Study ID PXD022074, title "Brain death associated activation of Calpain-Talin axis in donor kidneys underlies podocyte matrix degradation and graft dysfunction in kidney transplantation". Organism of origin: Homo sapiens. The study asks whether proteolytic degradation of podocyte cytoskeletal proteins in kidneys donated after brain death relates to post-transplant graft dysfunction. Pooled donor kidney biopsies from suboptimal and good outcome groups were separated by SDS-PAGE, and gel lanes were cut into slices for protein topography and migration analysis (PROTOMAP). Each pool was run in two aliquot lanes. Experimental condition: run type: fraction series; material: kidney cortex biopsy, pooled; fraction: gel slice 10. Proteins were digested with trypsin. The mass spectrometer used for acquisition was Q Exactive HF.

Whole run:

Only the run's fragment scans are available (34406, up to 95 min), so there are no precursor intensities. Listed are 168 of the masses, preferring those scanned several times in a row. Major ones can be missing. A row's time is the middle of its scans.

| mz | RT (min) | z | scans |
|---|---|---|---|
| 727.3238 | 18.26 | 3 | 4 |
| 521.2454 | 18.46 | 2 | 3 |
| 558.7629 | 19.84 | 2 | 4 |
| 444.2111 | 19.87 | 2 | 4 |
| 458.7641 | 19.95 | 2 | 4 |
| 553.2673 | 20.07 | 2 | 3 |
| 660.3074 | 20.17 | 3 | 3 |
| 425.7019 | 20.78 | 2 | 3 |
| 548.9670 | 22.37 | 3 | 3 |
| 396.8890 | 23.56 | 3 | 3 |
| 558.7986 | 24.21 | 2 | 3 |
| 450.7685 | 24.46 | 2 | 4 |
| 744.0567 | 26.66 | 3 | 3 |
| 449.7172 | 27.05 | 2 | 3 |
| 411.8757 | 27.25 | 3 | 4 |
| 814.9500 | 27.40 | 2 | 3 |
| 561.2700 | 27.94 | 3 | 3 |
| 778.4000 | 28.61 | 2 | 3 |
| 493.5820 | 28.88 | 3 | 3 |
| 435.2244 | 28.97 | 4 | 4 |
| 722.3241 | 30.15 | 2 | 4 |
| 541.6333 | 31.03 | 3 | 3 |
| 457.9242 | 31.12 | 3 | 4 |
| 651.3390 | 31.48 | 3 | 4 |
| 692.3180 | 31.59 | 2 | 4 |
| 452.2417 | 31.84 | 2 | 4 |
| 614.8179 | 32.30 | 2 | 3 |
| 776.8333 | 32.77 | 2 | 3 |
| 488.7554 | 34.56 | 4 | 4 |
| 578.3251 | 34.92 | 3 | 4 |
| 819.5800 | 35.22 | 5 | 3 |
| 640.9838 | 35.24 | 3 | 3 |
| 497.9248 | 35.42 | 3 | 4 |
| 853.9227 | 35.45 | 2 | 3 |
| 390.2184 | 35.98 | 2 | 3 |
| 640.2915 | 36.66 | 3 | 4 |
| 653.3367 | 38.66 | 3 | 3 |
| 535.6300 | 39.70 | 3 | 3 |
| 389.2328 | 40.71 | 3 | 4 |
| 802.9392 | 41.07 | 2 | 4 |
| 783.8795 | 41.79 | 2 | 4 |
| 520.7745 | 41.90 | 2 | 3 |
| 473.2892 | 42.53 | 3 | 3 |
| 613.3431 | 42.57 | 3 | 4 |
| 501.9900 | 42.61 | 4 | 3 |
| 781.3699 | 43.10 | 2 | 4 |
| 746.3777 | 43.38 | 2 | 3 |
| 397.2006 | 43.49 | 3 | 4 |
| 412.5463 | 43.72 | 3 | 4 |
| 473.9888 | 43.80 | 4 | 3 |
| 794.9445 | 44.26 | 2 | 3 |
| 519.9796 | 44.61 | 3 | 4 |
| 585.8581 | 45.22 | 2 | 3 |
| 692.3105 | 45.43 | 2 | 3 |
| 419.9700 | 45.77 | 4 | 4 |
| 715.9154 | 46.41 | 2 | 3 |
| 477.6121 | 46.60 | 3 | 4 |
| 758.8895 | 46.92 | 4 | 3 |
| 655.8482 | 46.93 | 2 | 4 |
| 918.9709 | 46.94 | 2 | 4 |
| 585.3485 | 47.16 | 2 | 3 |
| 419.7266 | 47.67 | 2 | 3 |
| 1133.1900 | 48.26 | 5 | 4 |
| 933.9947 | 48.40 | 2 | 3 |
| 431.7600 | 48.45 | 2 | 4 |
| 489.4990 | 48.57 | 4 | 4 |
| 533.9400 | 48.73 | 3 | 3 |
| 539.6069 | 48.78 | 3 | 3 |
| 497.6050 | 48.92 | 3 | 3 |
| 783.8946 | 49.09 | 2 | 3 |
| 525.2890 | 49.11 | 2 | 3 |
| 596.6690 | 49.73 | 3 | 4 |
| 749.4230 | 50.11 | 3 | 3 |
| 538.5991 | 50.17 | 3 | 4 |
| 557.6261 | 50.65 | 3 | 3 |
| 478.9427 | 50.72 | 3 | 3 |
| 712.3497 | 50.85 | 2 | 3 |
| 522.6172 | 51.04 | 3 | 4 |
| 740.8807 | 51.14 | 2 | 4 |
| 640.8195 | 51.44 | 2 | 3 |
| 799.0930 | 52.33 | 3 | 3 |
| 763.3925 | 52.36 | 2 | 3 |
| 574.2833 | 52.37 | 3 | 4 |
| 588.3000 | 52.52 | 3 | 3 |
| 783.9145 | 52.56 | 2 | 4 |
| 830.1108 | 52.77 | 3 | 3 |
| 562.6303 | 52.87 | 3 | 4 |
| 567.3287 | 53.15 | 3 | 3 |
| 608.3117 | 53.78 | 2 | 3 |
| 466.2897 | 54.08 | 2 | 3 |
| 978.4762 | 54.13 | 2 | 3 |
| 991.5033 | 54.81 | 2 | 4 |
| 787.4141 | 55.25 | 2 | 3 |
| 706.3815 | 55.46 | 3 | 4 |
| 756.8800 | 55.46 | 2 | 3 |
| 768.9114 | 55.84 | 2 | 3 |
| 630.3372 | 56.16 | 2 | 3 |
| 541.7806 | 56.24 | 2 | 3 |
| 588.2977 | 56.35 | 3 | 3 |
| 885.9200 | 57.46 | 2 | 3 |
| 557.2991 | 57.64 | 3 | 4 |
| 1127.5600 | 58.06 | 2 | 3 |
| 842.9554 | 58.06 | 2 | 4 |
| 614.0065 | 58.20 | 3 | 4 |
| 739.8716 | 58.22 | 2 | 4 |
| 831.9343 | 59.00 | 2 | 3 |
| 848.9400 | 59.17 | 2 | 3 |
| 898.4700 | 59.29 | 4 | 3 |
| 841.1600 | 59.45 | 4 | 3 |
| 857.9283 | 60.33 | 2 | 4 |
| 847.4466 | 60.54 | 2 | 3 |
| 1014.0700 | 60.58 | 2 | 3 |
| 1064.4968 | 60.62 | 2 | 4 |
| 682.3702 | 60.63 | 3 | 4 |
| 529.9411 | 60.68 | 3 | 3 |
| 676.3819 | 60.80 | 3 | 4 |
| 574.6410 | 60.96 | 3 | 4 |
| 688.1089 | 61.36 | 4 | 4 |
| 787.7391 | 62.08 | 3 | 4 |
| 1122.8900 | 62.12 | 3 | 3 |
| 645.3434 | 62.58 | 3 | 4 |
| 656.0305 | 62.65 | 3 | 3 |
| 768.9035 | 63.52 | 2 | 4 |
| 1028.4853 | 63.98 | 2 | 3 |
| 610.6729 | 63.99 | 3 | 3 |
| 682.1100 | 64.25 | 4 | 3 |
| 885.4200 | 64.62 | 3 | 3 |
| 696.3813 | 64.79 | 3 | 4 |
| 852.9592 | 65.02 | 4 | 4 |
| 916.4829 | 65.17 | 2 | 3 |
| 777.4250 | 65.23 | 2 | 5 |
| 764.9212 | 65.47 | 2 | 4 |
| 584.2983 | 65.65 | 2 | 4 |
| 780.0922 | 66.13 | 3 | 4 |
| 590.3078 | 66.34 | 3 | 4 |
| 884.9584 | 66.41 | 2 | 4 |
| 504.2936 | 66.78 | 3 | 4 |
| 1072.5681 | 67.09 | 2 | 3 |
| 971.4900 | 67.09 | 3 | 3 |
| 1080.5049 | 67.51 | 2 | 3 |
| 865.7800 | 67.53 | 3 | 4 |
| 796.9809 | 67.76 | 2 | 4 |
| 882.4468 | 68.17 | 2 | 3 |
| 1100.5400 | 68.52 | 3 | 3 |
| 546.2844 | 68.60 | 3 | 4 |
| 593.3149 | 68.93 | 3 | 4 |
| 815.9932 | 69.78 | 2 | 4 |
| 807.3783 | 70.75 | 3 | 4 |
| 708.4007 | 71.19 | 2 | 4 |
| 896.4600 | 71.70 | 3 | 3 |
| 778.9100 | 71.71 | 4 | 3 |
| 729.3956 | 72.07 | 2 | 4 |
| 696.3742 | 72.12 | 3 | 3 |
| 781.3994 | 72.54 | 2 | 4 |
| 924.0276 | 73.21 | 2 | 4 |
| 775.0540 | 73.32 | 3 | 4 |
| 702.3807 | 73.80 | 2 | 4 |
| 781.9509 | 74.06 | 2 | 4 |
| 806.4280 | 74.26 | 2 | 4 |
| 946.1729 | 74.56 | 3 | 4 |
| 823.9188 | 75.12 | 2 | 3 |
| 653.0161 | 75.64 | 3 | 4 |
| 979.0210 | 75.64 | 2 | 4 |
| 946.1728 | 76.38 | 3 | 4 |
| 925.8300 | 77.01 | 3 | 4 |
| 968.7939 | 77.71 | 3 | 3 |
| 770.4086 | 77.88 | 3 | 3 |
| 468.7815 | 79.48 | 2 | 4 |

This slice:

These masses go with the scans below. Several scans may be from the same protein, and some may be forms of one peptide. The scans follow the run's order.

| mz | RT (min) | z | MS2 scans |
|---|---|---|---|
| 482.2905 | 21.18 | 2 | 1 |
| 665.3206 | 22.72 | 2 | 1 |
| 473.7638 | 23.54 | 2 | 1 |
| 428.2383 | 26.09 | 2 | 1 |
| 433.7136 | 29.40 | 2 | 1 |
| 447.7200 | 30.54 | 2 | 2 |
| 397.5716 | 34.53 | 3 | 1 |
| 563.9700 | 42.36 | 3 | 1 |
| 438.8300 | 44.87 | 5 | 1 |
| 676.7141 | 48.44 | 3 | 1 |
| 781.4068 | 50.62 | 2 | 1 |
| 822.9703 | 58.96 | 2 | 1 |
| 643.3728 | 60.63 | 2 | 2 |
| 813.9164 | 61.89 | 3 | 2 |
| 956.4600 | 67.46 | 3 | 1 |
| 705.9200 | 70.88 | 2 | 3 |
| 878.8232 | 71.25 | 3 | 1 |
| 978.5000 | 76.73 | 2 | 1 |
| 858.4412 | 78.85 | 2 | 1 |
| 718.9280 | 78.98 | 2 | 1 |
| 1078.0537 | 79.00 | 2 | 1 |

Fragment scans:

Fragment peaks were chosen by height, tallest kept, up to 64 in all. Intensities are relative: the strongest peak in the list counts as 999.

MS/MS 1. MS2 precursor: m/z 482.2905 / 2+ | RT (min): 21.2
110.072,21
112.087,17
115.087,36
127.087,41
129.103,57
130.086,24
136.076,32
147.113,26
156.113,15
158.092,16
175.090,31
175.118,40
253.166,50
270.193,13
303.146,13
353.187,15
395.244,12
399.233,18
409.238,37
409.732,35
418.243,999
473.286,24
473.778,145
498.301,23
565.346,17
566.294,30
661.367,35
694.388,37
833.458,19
Top candidate: LREVYRK [99%]
From: ATP-dependent 6-phosphofructokinase, liver type (PFKL, P17858)
Peak assignments: {"y1": 147.113, "y4": 565.346, "y5": 694.388, "b2": 270.193, "b3": 399.233, "b4": 498.301, "b5": 661.367, "b6++": 409.238, "y1-H2O": 129.103, "y1-NH3": 130.086, "y6-NH3": 833.458, "b2-NH3": 253.166, "precursor-H2O++": 473.286, "precursor-NH3++": 473.778, "imm(R-NH3)": 112.087, "imm(Y)": 136.076}

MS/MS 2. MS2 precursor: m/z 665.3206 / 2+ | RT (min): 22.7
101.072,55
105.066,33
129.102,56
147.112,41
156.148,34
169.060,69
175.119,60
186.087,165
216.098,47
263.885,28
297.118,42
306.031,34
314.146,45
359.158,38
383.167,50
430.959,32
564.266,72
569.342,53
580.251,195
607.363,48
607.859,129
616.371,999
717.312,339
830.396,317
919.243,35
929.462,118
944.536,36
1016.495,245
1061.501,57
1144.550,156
Top candidate: GQQSVLHC(+57.02)SGTR [99%]
From: Kinesin-like protein KIF12 (KIF12, Q96FN5)
Peak assignments: {"y1": 175.119, "y5": 580.251, "y6": 717.312, "y6++": 359.158, "y7": 830.396, "y8": 929.462, "y9": 1016.495, "y10": 1144.550, "b2": 186.087, "b3": 314.146, "y10-NH3++": 564.266, "b2-NH3": 169.060, "b3-NH3": 297.118, "b4-H2O": 383.167, "int QS": 216.098, "imm(Q)": 101.072}

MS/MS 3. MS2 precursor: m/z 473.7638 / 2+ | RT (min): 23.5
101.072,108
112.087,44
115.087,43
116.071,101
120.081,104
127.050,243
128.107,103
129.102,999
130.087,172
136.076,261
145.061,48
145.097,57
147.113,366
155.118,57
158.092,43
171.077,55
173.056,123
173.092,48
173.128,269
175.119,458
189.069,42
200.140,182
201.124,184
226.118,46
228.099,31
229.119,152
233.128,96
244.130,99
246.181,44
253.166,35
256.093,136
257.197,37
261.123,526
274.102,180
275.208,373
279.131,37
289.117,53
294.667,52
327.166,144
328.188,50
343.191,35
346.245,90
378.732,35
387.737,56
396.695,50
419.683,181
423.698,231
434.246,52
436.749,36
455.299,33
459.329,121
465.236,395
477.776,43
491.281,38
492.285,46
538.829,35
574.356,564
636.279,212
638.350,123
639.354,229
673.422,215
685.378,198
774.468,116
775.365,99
Top candidate: GDTVDLAKK [99%]
From: Alpha-N-acetylglucosaminidase (NAGLU, P54802)
Peak assignments: {"y1": 147.113, "y2": 275.208, "y3": 346.245, "y4": 459.329, "y5": 574.356, "y6": 673.422, "y7": 774.468, "y7++": 387.737, "b2": 173.056, "b3": 274.102, "y1-H2O": 129.102, "y1-NH3": 130.087, "y2-H2O": 257.197, "y7-H2O++": 378.732, "b3-H2O": 256.093, "a2": 145.061, "int VDL": 328.188}

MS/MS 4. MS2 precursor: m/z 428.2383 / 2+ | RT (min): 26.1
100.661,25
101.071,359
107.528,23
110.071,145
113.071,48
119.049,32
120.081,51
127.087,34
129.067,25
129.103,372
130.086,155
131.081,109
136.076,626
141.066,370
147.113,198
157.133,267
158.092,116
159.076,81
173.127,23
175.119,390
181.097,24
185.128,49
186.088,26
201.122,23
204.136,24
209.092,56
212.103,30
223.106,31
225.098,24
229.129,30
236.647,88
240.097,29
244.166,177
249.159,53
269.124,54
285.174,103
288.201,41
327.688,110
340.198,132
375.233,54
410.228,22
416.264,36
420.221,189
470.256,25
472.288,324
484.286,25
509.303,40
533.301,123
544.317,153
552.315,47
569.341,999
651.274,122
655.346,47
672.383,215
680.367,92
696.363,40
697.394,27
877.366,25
Top candidate: GTQPPSIR [99%]
From: tRNA-dihydrouridine(47) synthase [NAD(P)(+)]-like (DUS3L, Q96G46)
Peak assignments: {"y1": 175.119, "y2": 288.201, "y3": 375.233, "y4": 472.288, "y4++": 236.647, "y5": 569.341, "y5++": 285.174, "y6": 697.394, "b2": 159.076, "y1-NH3": 158.092, "y5-NH3": 552.315, "y6-NH3": 680.367, "y6-H2O++": 340.198, "b2-H2O": 141.066, "b3-H2O": 269.124, "a2": 131.081, "int SI-CO": 173.127, "int SI": 201.122, "imm(Q)": 101.071}

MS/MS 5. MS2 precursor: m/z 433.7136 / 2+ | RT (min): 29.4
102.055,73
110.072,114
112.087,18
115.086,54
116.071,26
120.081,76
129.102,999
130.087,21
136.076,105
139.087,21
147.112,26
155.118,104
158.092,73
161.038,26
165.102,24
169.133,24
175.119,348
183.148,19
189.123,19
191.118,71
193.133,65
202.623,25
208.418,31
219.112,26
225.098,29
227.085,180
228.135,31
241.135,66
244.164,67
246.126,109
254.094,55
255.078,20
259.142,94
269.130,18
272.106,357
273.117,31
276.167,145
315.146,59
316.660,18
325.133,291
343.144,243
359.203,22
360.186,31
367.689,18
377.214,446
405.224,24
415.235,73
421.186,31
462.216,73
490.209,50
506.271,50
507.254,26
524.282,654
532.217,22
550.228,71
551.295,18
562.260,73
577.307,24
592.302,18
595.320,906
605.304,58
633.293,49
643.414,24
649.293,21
Top candidate: C(+39.99)KAFTTR [75%]
From: ATP-dependent 6-phosphofructokinase, liver type (PFKL, P17858), if the peptide is right
Peak assignments: {"y1": 175.119, "y2": 276.167, "y3": 377.214, "y4": 524.282, "y5": 595.320, "b2": 272.106, "b3": 343.144, "b4": 490.209, "y1-NH3": 158.092, "y2-NH3": 259.142, "y3-H2O": 359.203, "y3-NH3": 360.186, "y4-H2O": 506.271, "y4-NH3": 507.254, "y5-H2O": 577.307, "b2-H2O": 254.094, "b2-NH3": 255.078, "b3-H2O": 325.133, "a3": 315.146, "a4": 462.216, "int AF-CO": 191.118, "int AF": 219.112, "imm(R-NH3)": 112.087, "imm(F)": 120.081}

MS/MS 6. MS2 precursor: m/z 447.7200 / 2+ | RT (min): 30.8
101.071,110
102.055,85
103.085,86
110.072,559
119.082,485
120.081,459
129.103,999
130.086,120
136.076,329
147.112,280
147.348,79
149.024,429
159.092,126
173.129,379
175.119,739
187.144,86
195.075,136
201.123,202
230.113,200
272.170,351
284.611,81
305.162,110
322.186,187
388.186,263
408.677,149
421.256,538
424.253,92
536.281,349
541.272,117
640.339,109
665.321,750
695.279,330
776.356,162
Top candidate: TQEDVFR [99%]
From: Kinesin-like protein KIF12 (KIF12, Q96FN5)
Peak assignments: {"y1": 175.119, "y2": 322.186, "y3": 421.256, "y4": 536.281, "y5": 665.321, "b2": 230.113, "y2-NH3": 305.162, "y6-NH3": 776.356, "y6-H2O++": 388.186, "imm(Q)": 101.071, "imm(E)": 102.055, "imm(F)": 120.081}

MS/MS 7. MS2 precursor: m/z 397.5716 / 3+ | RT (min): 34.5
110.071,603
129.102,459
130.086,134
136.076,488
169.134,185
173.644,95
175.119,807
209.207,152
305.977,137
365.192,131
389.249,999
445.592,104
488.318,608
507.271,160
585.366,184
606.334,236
Top candidate: VQHLGAPVTLR [99%]
From: Kinesin-like protein KIF12 (KIF12, Q96FN5)
Peak assignments: {"y1": 175.119, "y3": 389.249, "y4": 488.318, "y5": 585.366, "b3": 365.192, "b6": 606.334, "imm(H)": 110.071}

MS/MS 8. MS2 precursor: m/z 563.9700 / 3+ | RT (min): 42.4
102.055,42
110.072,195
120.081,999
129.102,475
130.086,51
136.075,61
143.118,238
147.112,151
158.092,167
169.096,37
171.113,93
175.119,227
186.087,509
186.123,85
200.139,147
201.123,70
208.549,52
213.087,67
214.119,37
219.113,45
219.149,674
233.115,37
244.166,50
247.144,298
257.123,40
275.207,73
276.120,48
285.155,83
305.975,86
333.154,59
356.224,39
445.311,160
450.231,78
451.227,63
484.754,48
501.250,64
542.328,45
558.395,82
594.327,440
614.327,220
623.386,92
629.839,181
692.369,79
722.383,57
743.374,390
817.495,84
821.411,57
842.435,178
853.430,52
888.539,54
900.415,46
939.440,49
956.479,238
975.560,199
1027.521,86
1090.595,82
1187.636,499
Top candidate: VFANAPDSAC(+57.02)VIGLKK [99%]
From: ATP-dependent 6-phosphofructokinase, liver type (PFKL, P17858)
Peak assignments: {"y1": 147.112, "y2": 275.207, "y4": 445.311, "y5": 558.395, "y7": 817.495, "y8": 888.539, "y9": 975.560, "y10": 1090.595, "y11": 1187.636, "y11++": 594.327, "y12++": 629.839, "y14++": 722.383, "b2": 247.144, "y1-H2O": 129.102, "y1-NH3": 130.086, "a2": 219.149, "int IG-CO": 143.118, "int AN-CO": 158.092, "int AP": 169.096, "int IG": 171.113, "int AN": 186.087, "int PD": 213.087, "int FA": 219.113, "int ANA": 257.123, "int FAN": 333.154, "imm(F)": 120.081}

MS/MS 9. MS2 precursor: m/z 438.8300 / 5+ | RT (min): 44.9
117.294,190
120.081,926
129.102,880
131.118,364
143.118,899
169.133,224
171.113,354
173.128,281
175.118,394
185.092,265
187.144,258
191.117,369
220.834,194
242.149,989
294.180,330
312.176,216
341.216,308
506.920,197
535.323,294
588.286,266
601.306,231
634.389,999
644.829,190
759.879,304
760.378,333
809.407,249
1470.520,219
Top candidate: AVAFSPVTELKKDTDFEHR [99%]
From: ATP-dependent 6-phosphofructokinase, liver type (PFKL, P17858)
Peak assignments: {"y1": 175.118, "y2": 312.176, "y4": 588.286, "y10++": 644.829, "y12++": 759.879, "y12+++": 506.920, "y13++": 809.407, "y15+++": 601.306, "b2": 171.113, "b3": 242.149, "a2": 143.118, "int SP": 185.092, "imm(F)": 120.081, "y12++ 13C": 760.378}

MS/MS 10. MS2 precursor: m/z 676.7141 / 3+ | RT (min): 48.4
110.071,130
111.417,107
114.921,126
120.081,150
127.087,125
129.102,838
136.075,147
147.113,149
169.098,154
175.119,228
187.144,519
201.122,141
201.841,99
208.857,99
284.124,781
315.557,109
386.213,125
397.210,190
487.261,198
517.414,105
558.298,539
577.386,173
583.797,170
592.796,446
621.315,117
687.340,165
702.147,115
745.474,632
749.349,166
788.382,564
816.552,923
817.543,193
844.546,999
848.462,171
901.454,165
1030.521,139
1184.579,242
Top candidate: LPRPLPAVPGELTEATPNR [99%]
From: Alpha-N-acetylglucosaminidase (NAGLU, P54802)
Peak assignments: {"y1": 175.119, "y3": 386.213, "y4": 487.261, "y5": 558.298, "y6": 687.340, "y7": 788.382, "y9": 1030.521, "y11": 1184.579, "y11++": 592.796, "b5": 577.386, "b7": 745.474, "b8": 844.546, "y11-H2O++": 583.797, "int PA": 169.098, "int PGE": 284.124, "int PGEL": 397.210}

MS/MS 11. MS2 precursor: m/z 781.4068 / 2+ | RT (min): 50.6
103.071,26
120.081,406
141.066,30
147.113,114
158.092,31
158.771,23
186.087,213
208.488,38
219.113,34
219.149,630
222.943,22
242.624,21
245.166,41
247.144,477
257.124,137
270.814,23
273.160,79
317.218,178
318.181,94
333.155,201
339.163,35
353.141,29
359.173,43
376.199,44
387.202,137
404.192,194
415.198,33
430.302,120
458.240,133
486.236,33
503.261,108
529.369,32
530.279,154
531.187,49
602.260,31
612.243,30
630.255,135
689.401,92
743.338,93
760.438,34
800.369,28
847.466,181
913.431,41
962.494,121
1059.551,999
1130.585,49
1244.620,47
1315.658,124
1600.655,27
Relative to scan 8, the neutral mass is about 128.09 Da lighter. Recurring here: that scan's b2 and y1. Moved by the same mass: that scan's y4 to 317.218 (y3 here), y5 to 430.302 (y4 here), y7 to 689.401 (y6 here), y8 to 760.438 (y7 here), y9 to 847.466 (y8 here).
Top candidate: VFANAPDSAC(+57.02)VIGLK [99%]
From: ATP-dependent 6-phosphofructokinase, liver type (PFKL, P17858)
Peak assignments: {"y1": 147.113, "y3": 317.218, "y4": 430.302, "y5": 529.369, "y6": 689.401, "y7": 760.438, "y8": 847.466, "y9": 962.494, "y10": 1059.551, "y10++": 530.279, "y11": 1130.585, "y12": 1244.620, "y13": 1315.658, "b2": 247.144, "b3": 318.181, "b5": 503.261, "b4-NH3": 415.198, "b5-NH3": 486.236, "a2": 219.149, "int AN-CO": 158.092, "int AN": 186.087, "int FA": 219.113, "int ANA": 257.124, "int FAN": 333.155, "int FANA": 404.192, "int PDSAC(+57.02)": 531.187, "int PDSAC(+57.02)V": 630.255, "imm(F)": 120.081}

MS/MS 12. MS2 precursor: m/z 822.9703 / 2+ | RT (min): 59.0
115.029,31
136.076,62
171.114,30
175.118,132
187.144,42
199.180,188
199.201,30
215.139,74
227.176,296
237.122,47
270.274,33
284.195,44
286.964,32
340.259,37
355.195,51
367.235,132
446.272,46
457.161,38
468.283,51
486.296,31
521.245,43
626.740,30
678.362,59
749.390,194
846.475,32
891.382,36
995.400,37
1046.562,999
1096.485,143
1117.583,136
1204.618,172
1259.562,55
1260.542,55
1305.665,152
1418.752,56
Top candidate: LLLTSAPSLATSPAFR [99%]
From: Alpha-N-acetylglucosaminidase (NAGLU, P54802)
Peak assignments: {"y1": 175.118, "y6": 678.362, "y7": 749.390, "y10": 1046.562, "y11": 1117.583, "y12": 1204.618, "y13": 1305.665, "y14": 1418.752, "b2": 227.176, "b3": 340.259, "a2": 199.180, "int LT-CO": 187.144, "int LT": 215.139}

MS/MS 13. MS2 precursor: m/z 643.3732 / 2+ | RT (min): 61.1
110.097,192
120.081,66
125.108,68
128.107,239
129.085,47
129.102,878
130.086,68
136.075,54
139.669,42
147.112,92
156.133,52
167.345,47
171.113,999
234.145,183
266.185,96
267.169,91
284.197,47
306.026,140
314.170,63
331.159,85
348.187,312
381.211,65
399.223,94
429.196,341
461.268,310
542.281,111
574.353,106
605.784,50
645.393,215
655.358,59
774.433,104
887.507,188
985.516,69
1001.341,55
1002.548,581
Top candidate: GIIDELQ(+0.98)GKALK [85%]
From: Folliculin (FLCN, Q8NFG4)
Peak assignments: {"y1": 147.112, "y6": 645.393, "y9": 1002.548, "b2": 171.113, "b3": 284.197, "b4": 399.223, "y1-H2O": 129.102, "y1-NH3": 130.086, "y9-NH3": 985.516, "b3-H2O": 266.185, "b4-H2O": 381.211, "int ELQ(+0.98)G": 429.196}

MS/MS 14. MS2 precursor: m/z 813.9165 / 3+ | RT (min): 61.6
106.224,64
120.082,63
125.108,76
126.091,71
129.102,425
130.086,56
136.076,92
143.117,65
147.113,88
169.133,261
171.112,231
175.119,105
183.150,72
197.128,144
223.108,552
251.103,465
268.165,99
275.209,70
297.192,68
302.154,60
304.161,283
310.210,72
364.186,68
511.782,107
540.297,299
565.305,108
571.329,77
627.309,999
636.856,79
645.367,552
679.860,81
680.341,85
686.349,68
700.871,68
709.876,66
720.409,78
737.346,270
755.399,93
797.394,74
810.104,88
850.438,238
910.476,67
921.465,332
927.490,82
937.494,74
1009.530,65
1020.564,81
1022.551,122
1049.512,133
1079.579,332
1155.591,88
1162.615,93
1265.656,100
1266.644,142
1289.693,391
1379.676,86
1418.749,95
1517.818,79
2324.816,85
Top candidate: unknown

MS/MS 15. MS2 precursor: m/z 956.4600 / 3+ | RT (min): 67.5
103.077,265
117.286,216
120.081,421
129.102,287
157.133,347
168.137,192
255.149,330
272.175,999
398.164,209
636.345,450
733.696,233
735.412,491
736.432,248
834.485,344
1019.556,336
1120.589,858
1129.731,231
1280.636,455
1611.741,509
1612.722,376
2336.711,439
Top candidate: EC(+57.02)NVLQGRWLSDEC(+57.02)TNAVVNFLSR [90%]
From: Enoyl-CoA delta isomerase 2 (ECI2, O75521)
Peak assignments: {"y5": 636.345, "y6": 735.412, "y7": 834.485, "y9": 1019.556, "y10": 1120.589, "y11": 1280.636, "y14": 1611.741, "imm(F)": 120.081}

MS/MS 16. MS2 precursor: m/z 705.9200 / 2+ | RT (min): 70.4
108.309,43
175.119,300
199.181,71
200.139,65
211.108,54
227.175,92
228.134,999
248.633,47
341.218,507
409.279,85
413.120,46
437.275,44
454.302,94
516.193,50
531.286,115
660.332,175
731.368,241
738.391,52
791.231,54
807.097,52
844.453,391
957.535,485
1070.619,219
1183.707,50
Top candidate: LNIIIIAEGAIDR [99%]
From: ATP-dependent 6-phosphofructokinase, liver type (PFKL, P17858)
Peak assignments: {"y1": 175.119, "y5": 531.286, "y6": 660.332, "y7": 731.368, "y8": 844.453, "y9": 957.535, "y10": 1070.619, "y11": 1183.707, "b2": 228.134, "b3": 341.218, "b4": 454.302, "b2-NH3": 211.108, "b4-NH3": 437.275, "a2": 200.139, "int II-CO": 199.181, "int II": 227.175}

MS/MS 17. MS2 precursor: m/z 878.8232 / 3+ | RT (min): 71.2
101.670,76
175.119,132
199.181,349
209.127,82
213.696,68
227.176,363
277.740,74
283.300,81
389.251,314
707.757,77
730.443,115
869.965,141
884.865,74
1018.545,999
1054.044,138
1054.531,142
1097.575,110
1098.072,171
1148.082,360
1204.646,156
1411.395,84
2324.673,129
Top candidate: LLLTSAPSLATSPAFRYDLLDLTR [90%]
From: Alpha-N-acetylglucosaminidase (NAGLU, P54802)
Peak assignments: {"y1": 175.119, "y3": 389.251, "y6": 730.443, "y15++": 869.965, "y18++": 1018.545, "y20++": 1097.575, "y22++": 1204.646, "b2": 227.176, "a2": 199.181, "y20++ 13C": 1098.072}

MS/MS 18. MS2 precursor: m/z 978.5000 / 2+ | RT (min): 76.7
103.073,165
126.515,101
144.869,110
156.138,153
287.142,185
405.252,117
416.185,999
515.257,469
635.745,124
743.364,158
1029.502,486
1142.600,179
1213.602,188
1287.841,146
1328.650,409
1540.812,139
Top candidate: (+42.01)-IMEVIDAITTTAQSHQR [40%]
From: ATP-dependent 6-phosphofructokinase, liver type (PFKL, P17858), if the peptide is right
Peak assignments: {"y9": 1029.502, "y10": 1142.600, "y12": 1328.650, "y14": 1540.812, "b2": 287.142, "b3": 416.185, "b4": 515.257, "b6": 743.364}

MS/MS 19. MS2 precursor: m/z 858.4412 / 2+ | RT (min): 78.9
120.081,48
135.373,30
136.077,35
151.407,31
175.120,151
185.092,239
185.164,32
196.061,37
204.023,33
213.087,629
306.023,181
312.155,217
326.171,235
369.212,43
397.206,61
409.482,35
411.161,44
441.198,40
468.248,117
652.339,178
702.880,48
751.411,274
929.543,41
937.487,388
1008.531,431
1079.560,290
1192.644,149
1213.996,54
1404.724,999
Top candidate: DPVPDLAAWVTSFAAR [99%]
From: Alpha-N-acetylglucosaminidase (NAGLU, P54802)
Peak assignments: {"y1": 175.120, "y6": 652.339, "y7": 751.411, "y8": 937.487, "y9": 1008.531, "y10": 1079.560, "y11": 1192.644, "y13": 1404.724, "b2": 213.087, "b3": 312.155, "a2": 185.092, "int PDL": 326.171, "int PDLA": 397.206, "int PDLAA": 468.248, "imm(F)": 120.081}

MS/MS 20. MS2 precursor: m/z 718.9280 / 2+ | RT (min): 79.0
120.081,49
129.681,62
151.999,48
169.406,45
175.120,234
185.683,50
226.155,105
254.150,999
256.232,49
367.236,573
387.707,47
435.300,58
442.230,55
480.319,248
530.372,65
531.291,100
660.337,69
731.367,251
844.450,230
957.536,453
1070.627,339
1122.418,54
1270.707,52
Compared with scan 16, this peptide measures about 26.02 Da heavier. The peaks in common include scan 16's y1, y5, y6, y7, y8, y9 and y10. Moved by the same mass: scan 16's b2 to 254.150, b3 to 367.236, b4 to 480.319.
Top candidate: (+26.02)-LNIIIIAEGAIDR [85%]
From: ATP-dependent 6-phosphofructokinase, liver type (PFKL, P17858)
Peak assignments: {"y1": 175.120, "y5": 531.291, "y6": 660.337, "y7": 731.367, "y8": 844.450, "y9": 957.536, "y10": 1070.627, "b2": 254.150, "b3": 367.236, "b4": 480.319, "a2": 226.155}

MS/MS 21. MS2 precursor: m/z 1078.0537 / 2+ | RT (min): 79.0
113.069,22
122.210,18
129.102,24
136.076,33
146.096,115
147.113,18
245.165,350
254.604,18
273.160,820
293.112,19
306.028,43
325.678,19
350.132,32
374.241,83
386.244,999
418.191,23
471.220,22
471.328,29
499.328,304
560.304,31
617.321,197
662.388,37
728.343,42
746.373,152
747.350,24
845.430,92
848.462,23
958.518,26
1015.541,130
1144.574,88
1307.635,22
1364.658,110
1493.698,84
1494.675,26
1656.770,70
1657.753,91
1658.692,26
Top candidate: (+26.02)-VFLIYEGYEGLVEGGENIK [85%]
From: ATP-dependent 6-phosphofructokinase, liver type (PFKL, P17858)
Peak assignments: {"y1": 147.113, "y3": 374.241, "y5": 560.304, "y6": 617.321, "y7": 746.373, "y8": 845.430, "y9": 958.518, "y10": 1015.541, "y11": 1144.574, "y12": 1307.635, "y13": 1364.658, "y14": 1493.698, "y14++": 747.350, "y15": 1656.770, "b2": 273.160, "b3": 386.244, "b4": 499.328, "b5": 662.388, "b7": 848.462, "y1-H2O": 129.102, "a2": 245.165, "a4": 471.328, "int YE": 293.112, "int YEG": 350.132, "imm(Y)": 136.076}

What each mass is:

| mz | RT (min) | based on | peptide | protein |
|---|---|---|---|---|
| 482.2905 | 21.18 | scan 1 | LREVYRK | PFKL |
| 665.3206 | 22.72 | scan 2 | GQQSVLHC(+57.02)SGTR | KIF12 |
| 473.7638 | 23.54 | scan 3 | GDTVDLAKK | NAGLU |
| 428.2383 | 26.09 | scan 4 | GTQPPSIR | DUS3L |
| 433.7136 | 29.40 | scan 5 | C(+39.99)KAFTTR (uncertain) | PFKL, if the peptide is right |
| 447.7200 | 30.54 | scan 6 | TQEDVFR | KIF12 |
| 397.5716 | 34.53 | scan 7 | VQHLGAPVTLR | KIF12 |
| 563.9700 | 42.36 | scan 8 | VFANAPDSAC(+57.02)VIGLKK | PFKL |
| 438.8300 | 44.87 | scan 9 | AVAFSPVTELKKDTDFEHR | PFKL |
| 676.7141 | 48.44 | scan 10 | LPRPLPAVPGELTEATPNR | NAGLU |
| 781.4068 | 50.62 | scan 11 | VFANAPDSAC(+57.02)VIGLK | PFKL |
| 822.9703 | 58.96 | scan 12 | LLLTSAPSLATSPAFR | NAGLU |
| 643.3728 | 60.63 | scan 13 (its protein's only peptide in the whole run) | GIIDELQ(+0.98)GKALK | FLCN (rests on one peptide) |
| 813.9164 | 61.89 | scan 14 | not assigned | - |
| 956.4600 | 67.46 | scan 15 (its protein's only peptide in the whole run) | EC(+57.02)NVLQGRWLSDEC(+57.02)TNAVVNFLSR | ECI2 (rests on one peptide) |
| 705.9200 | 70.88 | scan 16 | LNIIIIAEGAIDR | PFKL |
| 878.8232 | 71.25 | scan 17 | LLLTSAPSLATSPAFRYDLLDLTR | NAGLU |
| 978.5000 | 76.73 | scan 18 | (+42.01)-IMEVIDAITTTAQSHQR (only a guess) | PFKL, if the peptide is right |
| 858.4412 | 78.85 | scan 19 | DPVPDLAAWVTSFAAR | NAGLU |
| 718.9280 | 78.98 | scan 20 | (+26.02)-LNIIIIAEGAIDR | PFKL |
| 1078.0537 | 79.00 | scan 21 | (+26.02)-VFLIYEGYEGLVEGGENIK | PFKL |

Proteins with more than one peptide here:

- Scans 1, 8, 9, 11, 16, 20 and 21: 6 peptides of ATP-dependent 6-phosphofructokinase, liver type (PFKL, P17858). These scans cover residues 48-66, 257-269, 690-696, 699-714 and 716-734 of its 780 residues. Scans 5 and 18 may belong here too.
- Scans 2, 6 and 7: 3 peptides of Kinesin-like protein KIF12 (KIF12, Q96FN5). These scans cover residues 43-54, 75-81 and 145-155 of its 646 residues.
- Scans 3, 10, 12, 17 and 19: 5 peptides of Alpha-N-acetylglucosaminidase (NAGLU, P54802). These scans cover residues 110-128, 466-481, 542-565 and 721-729 of its 743 residues.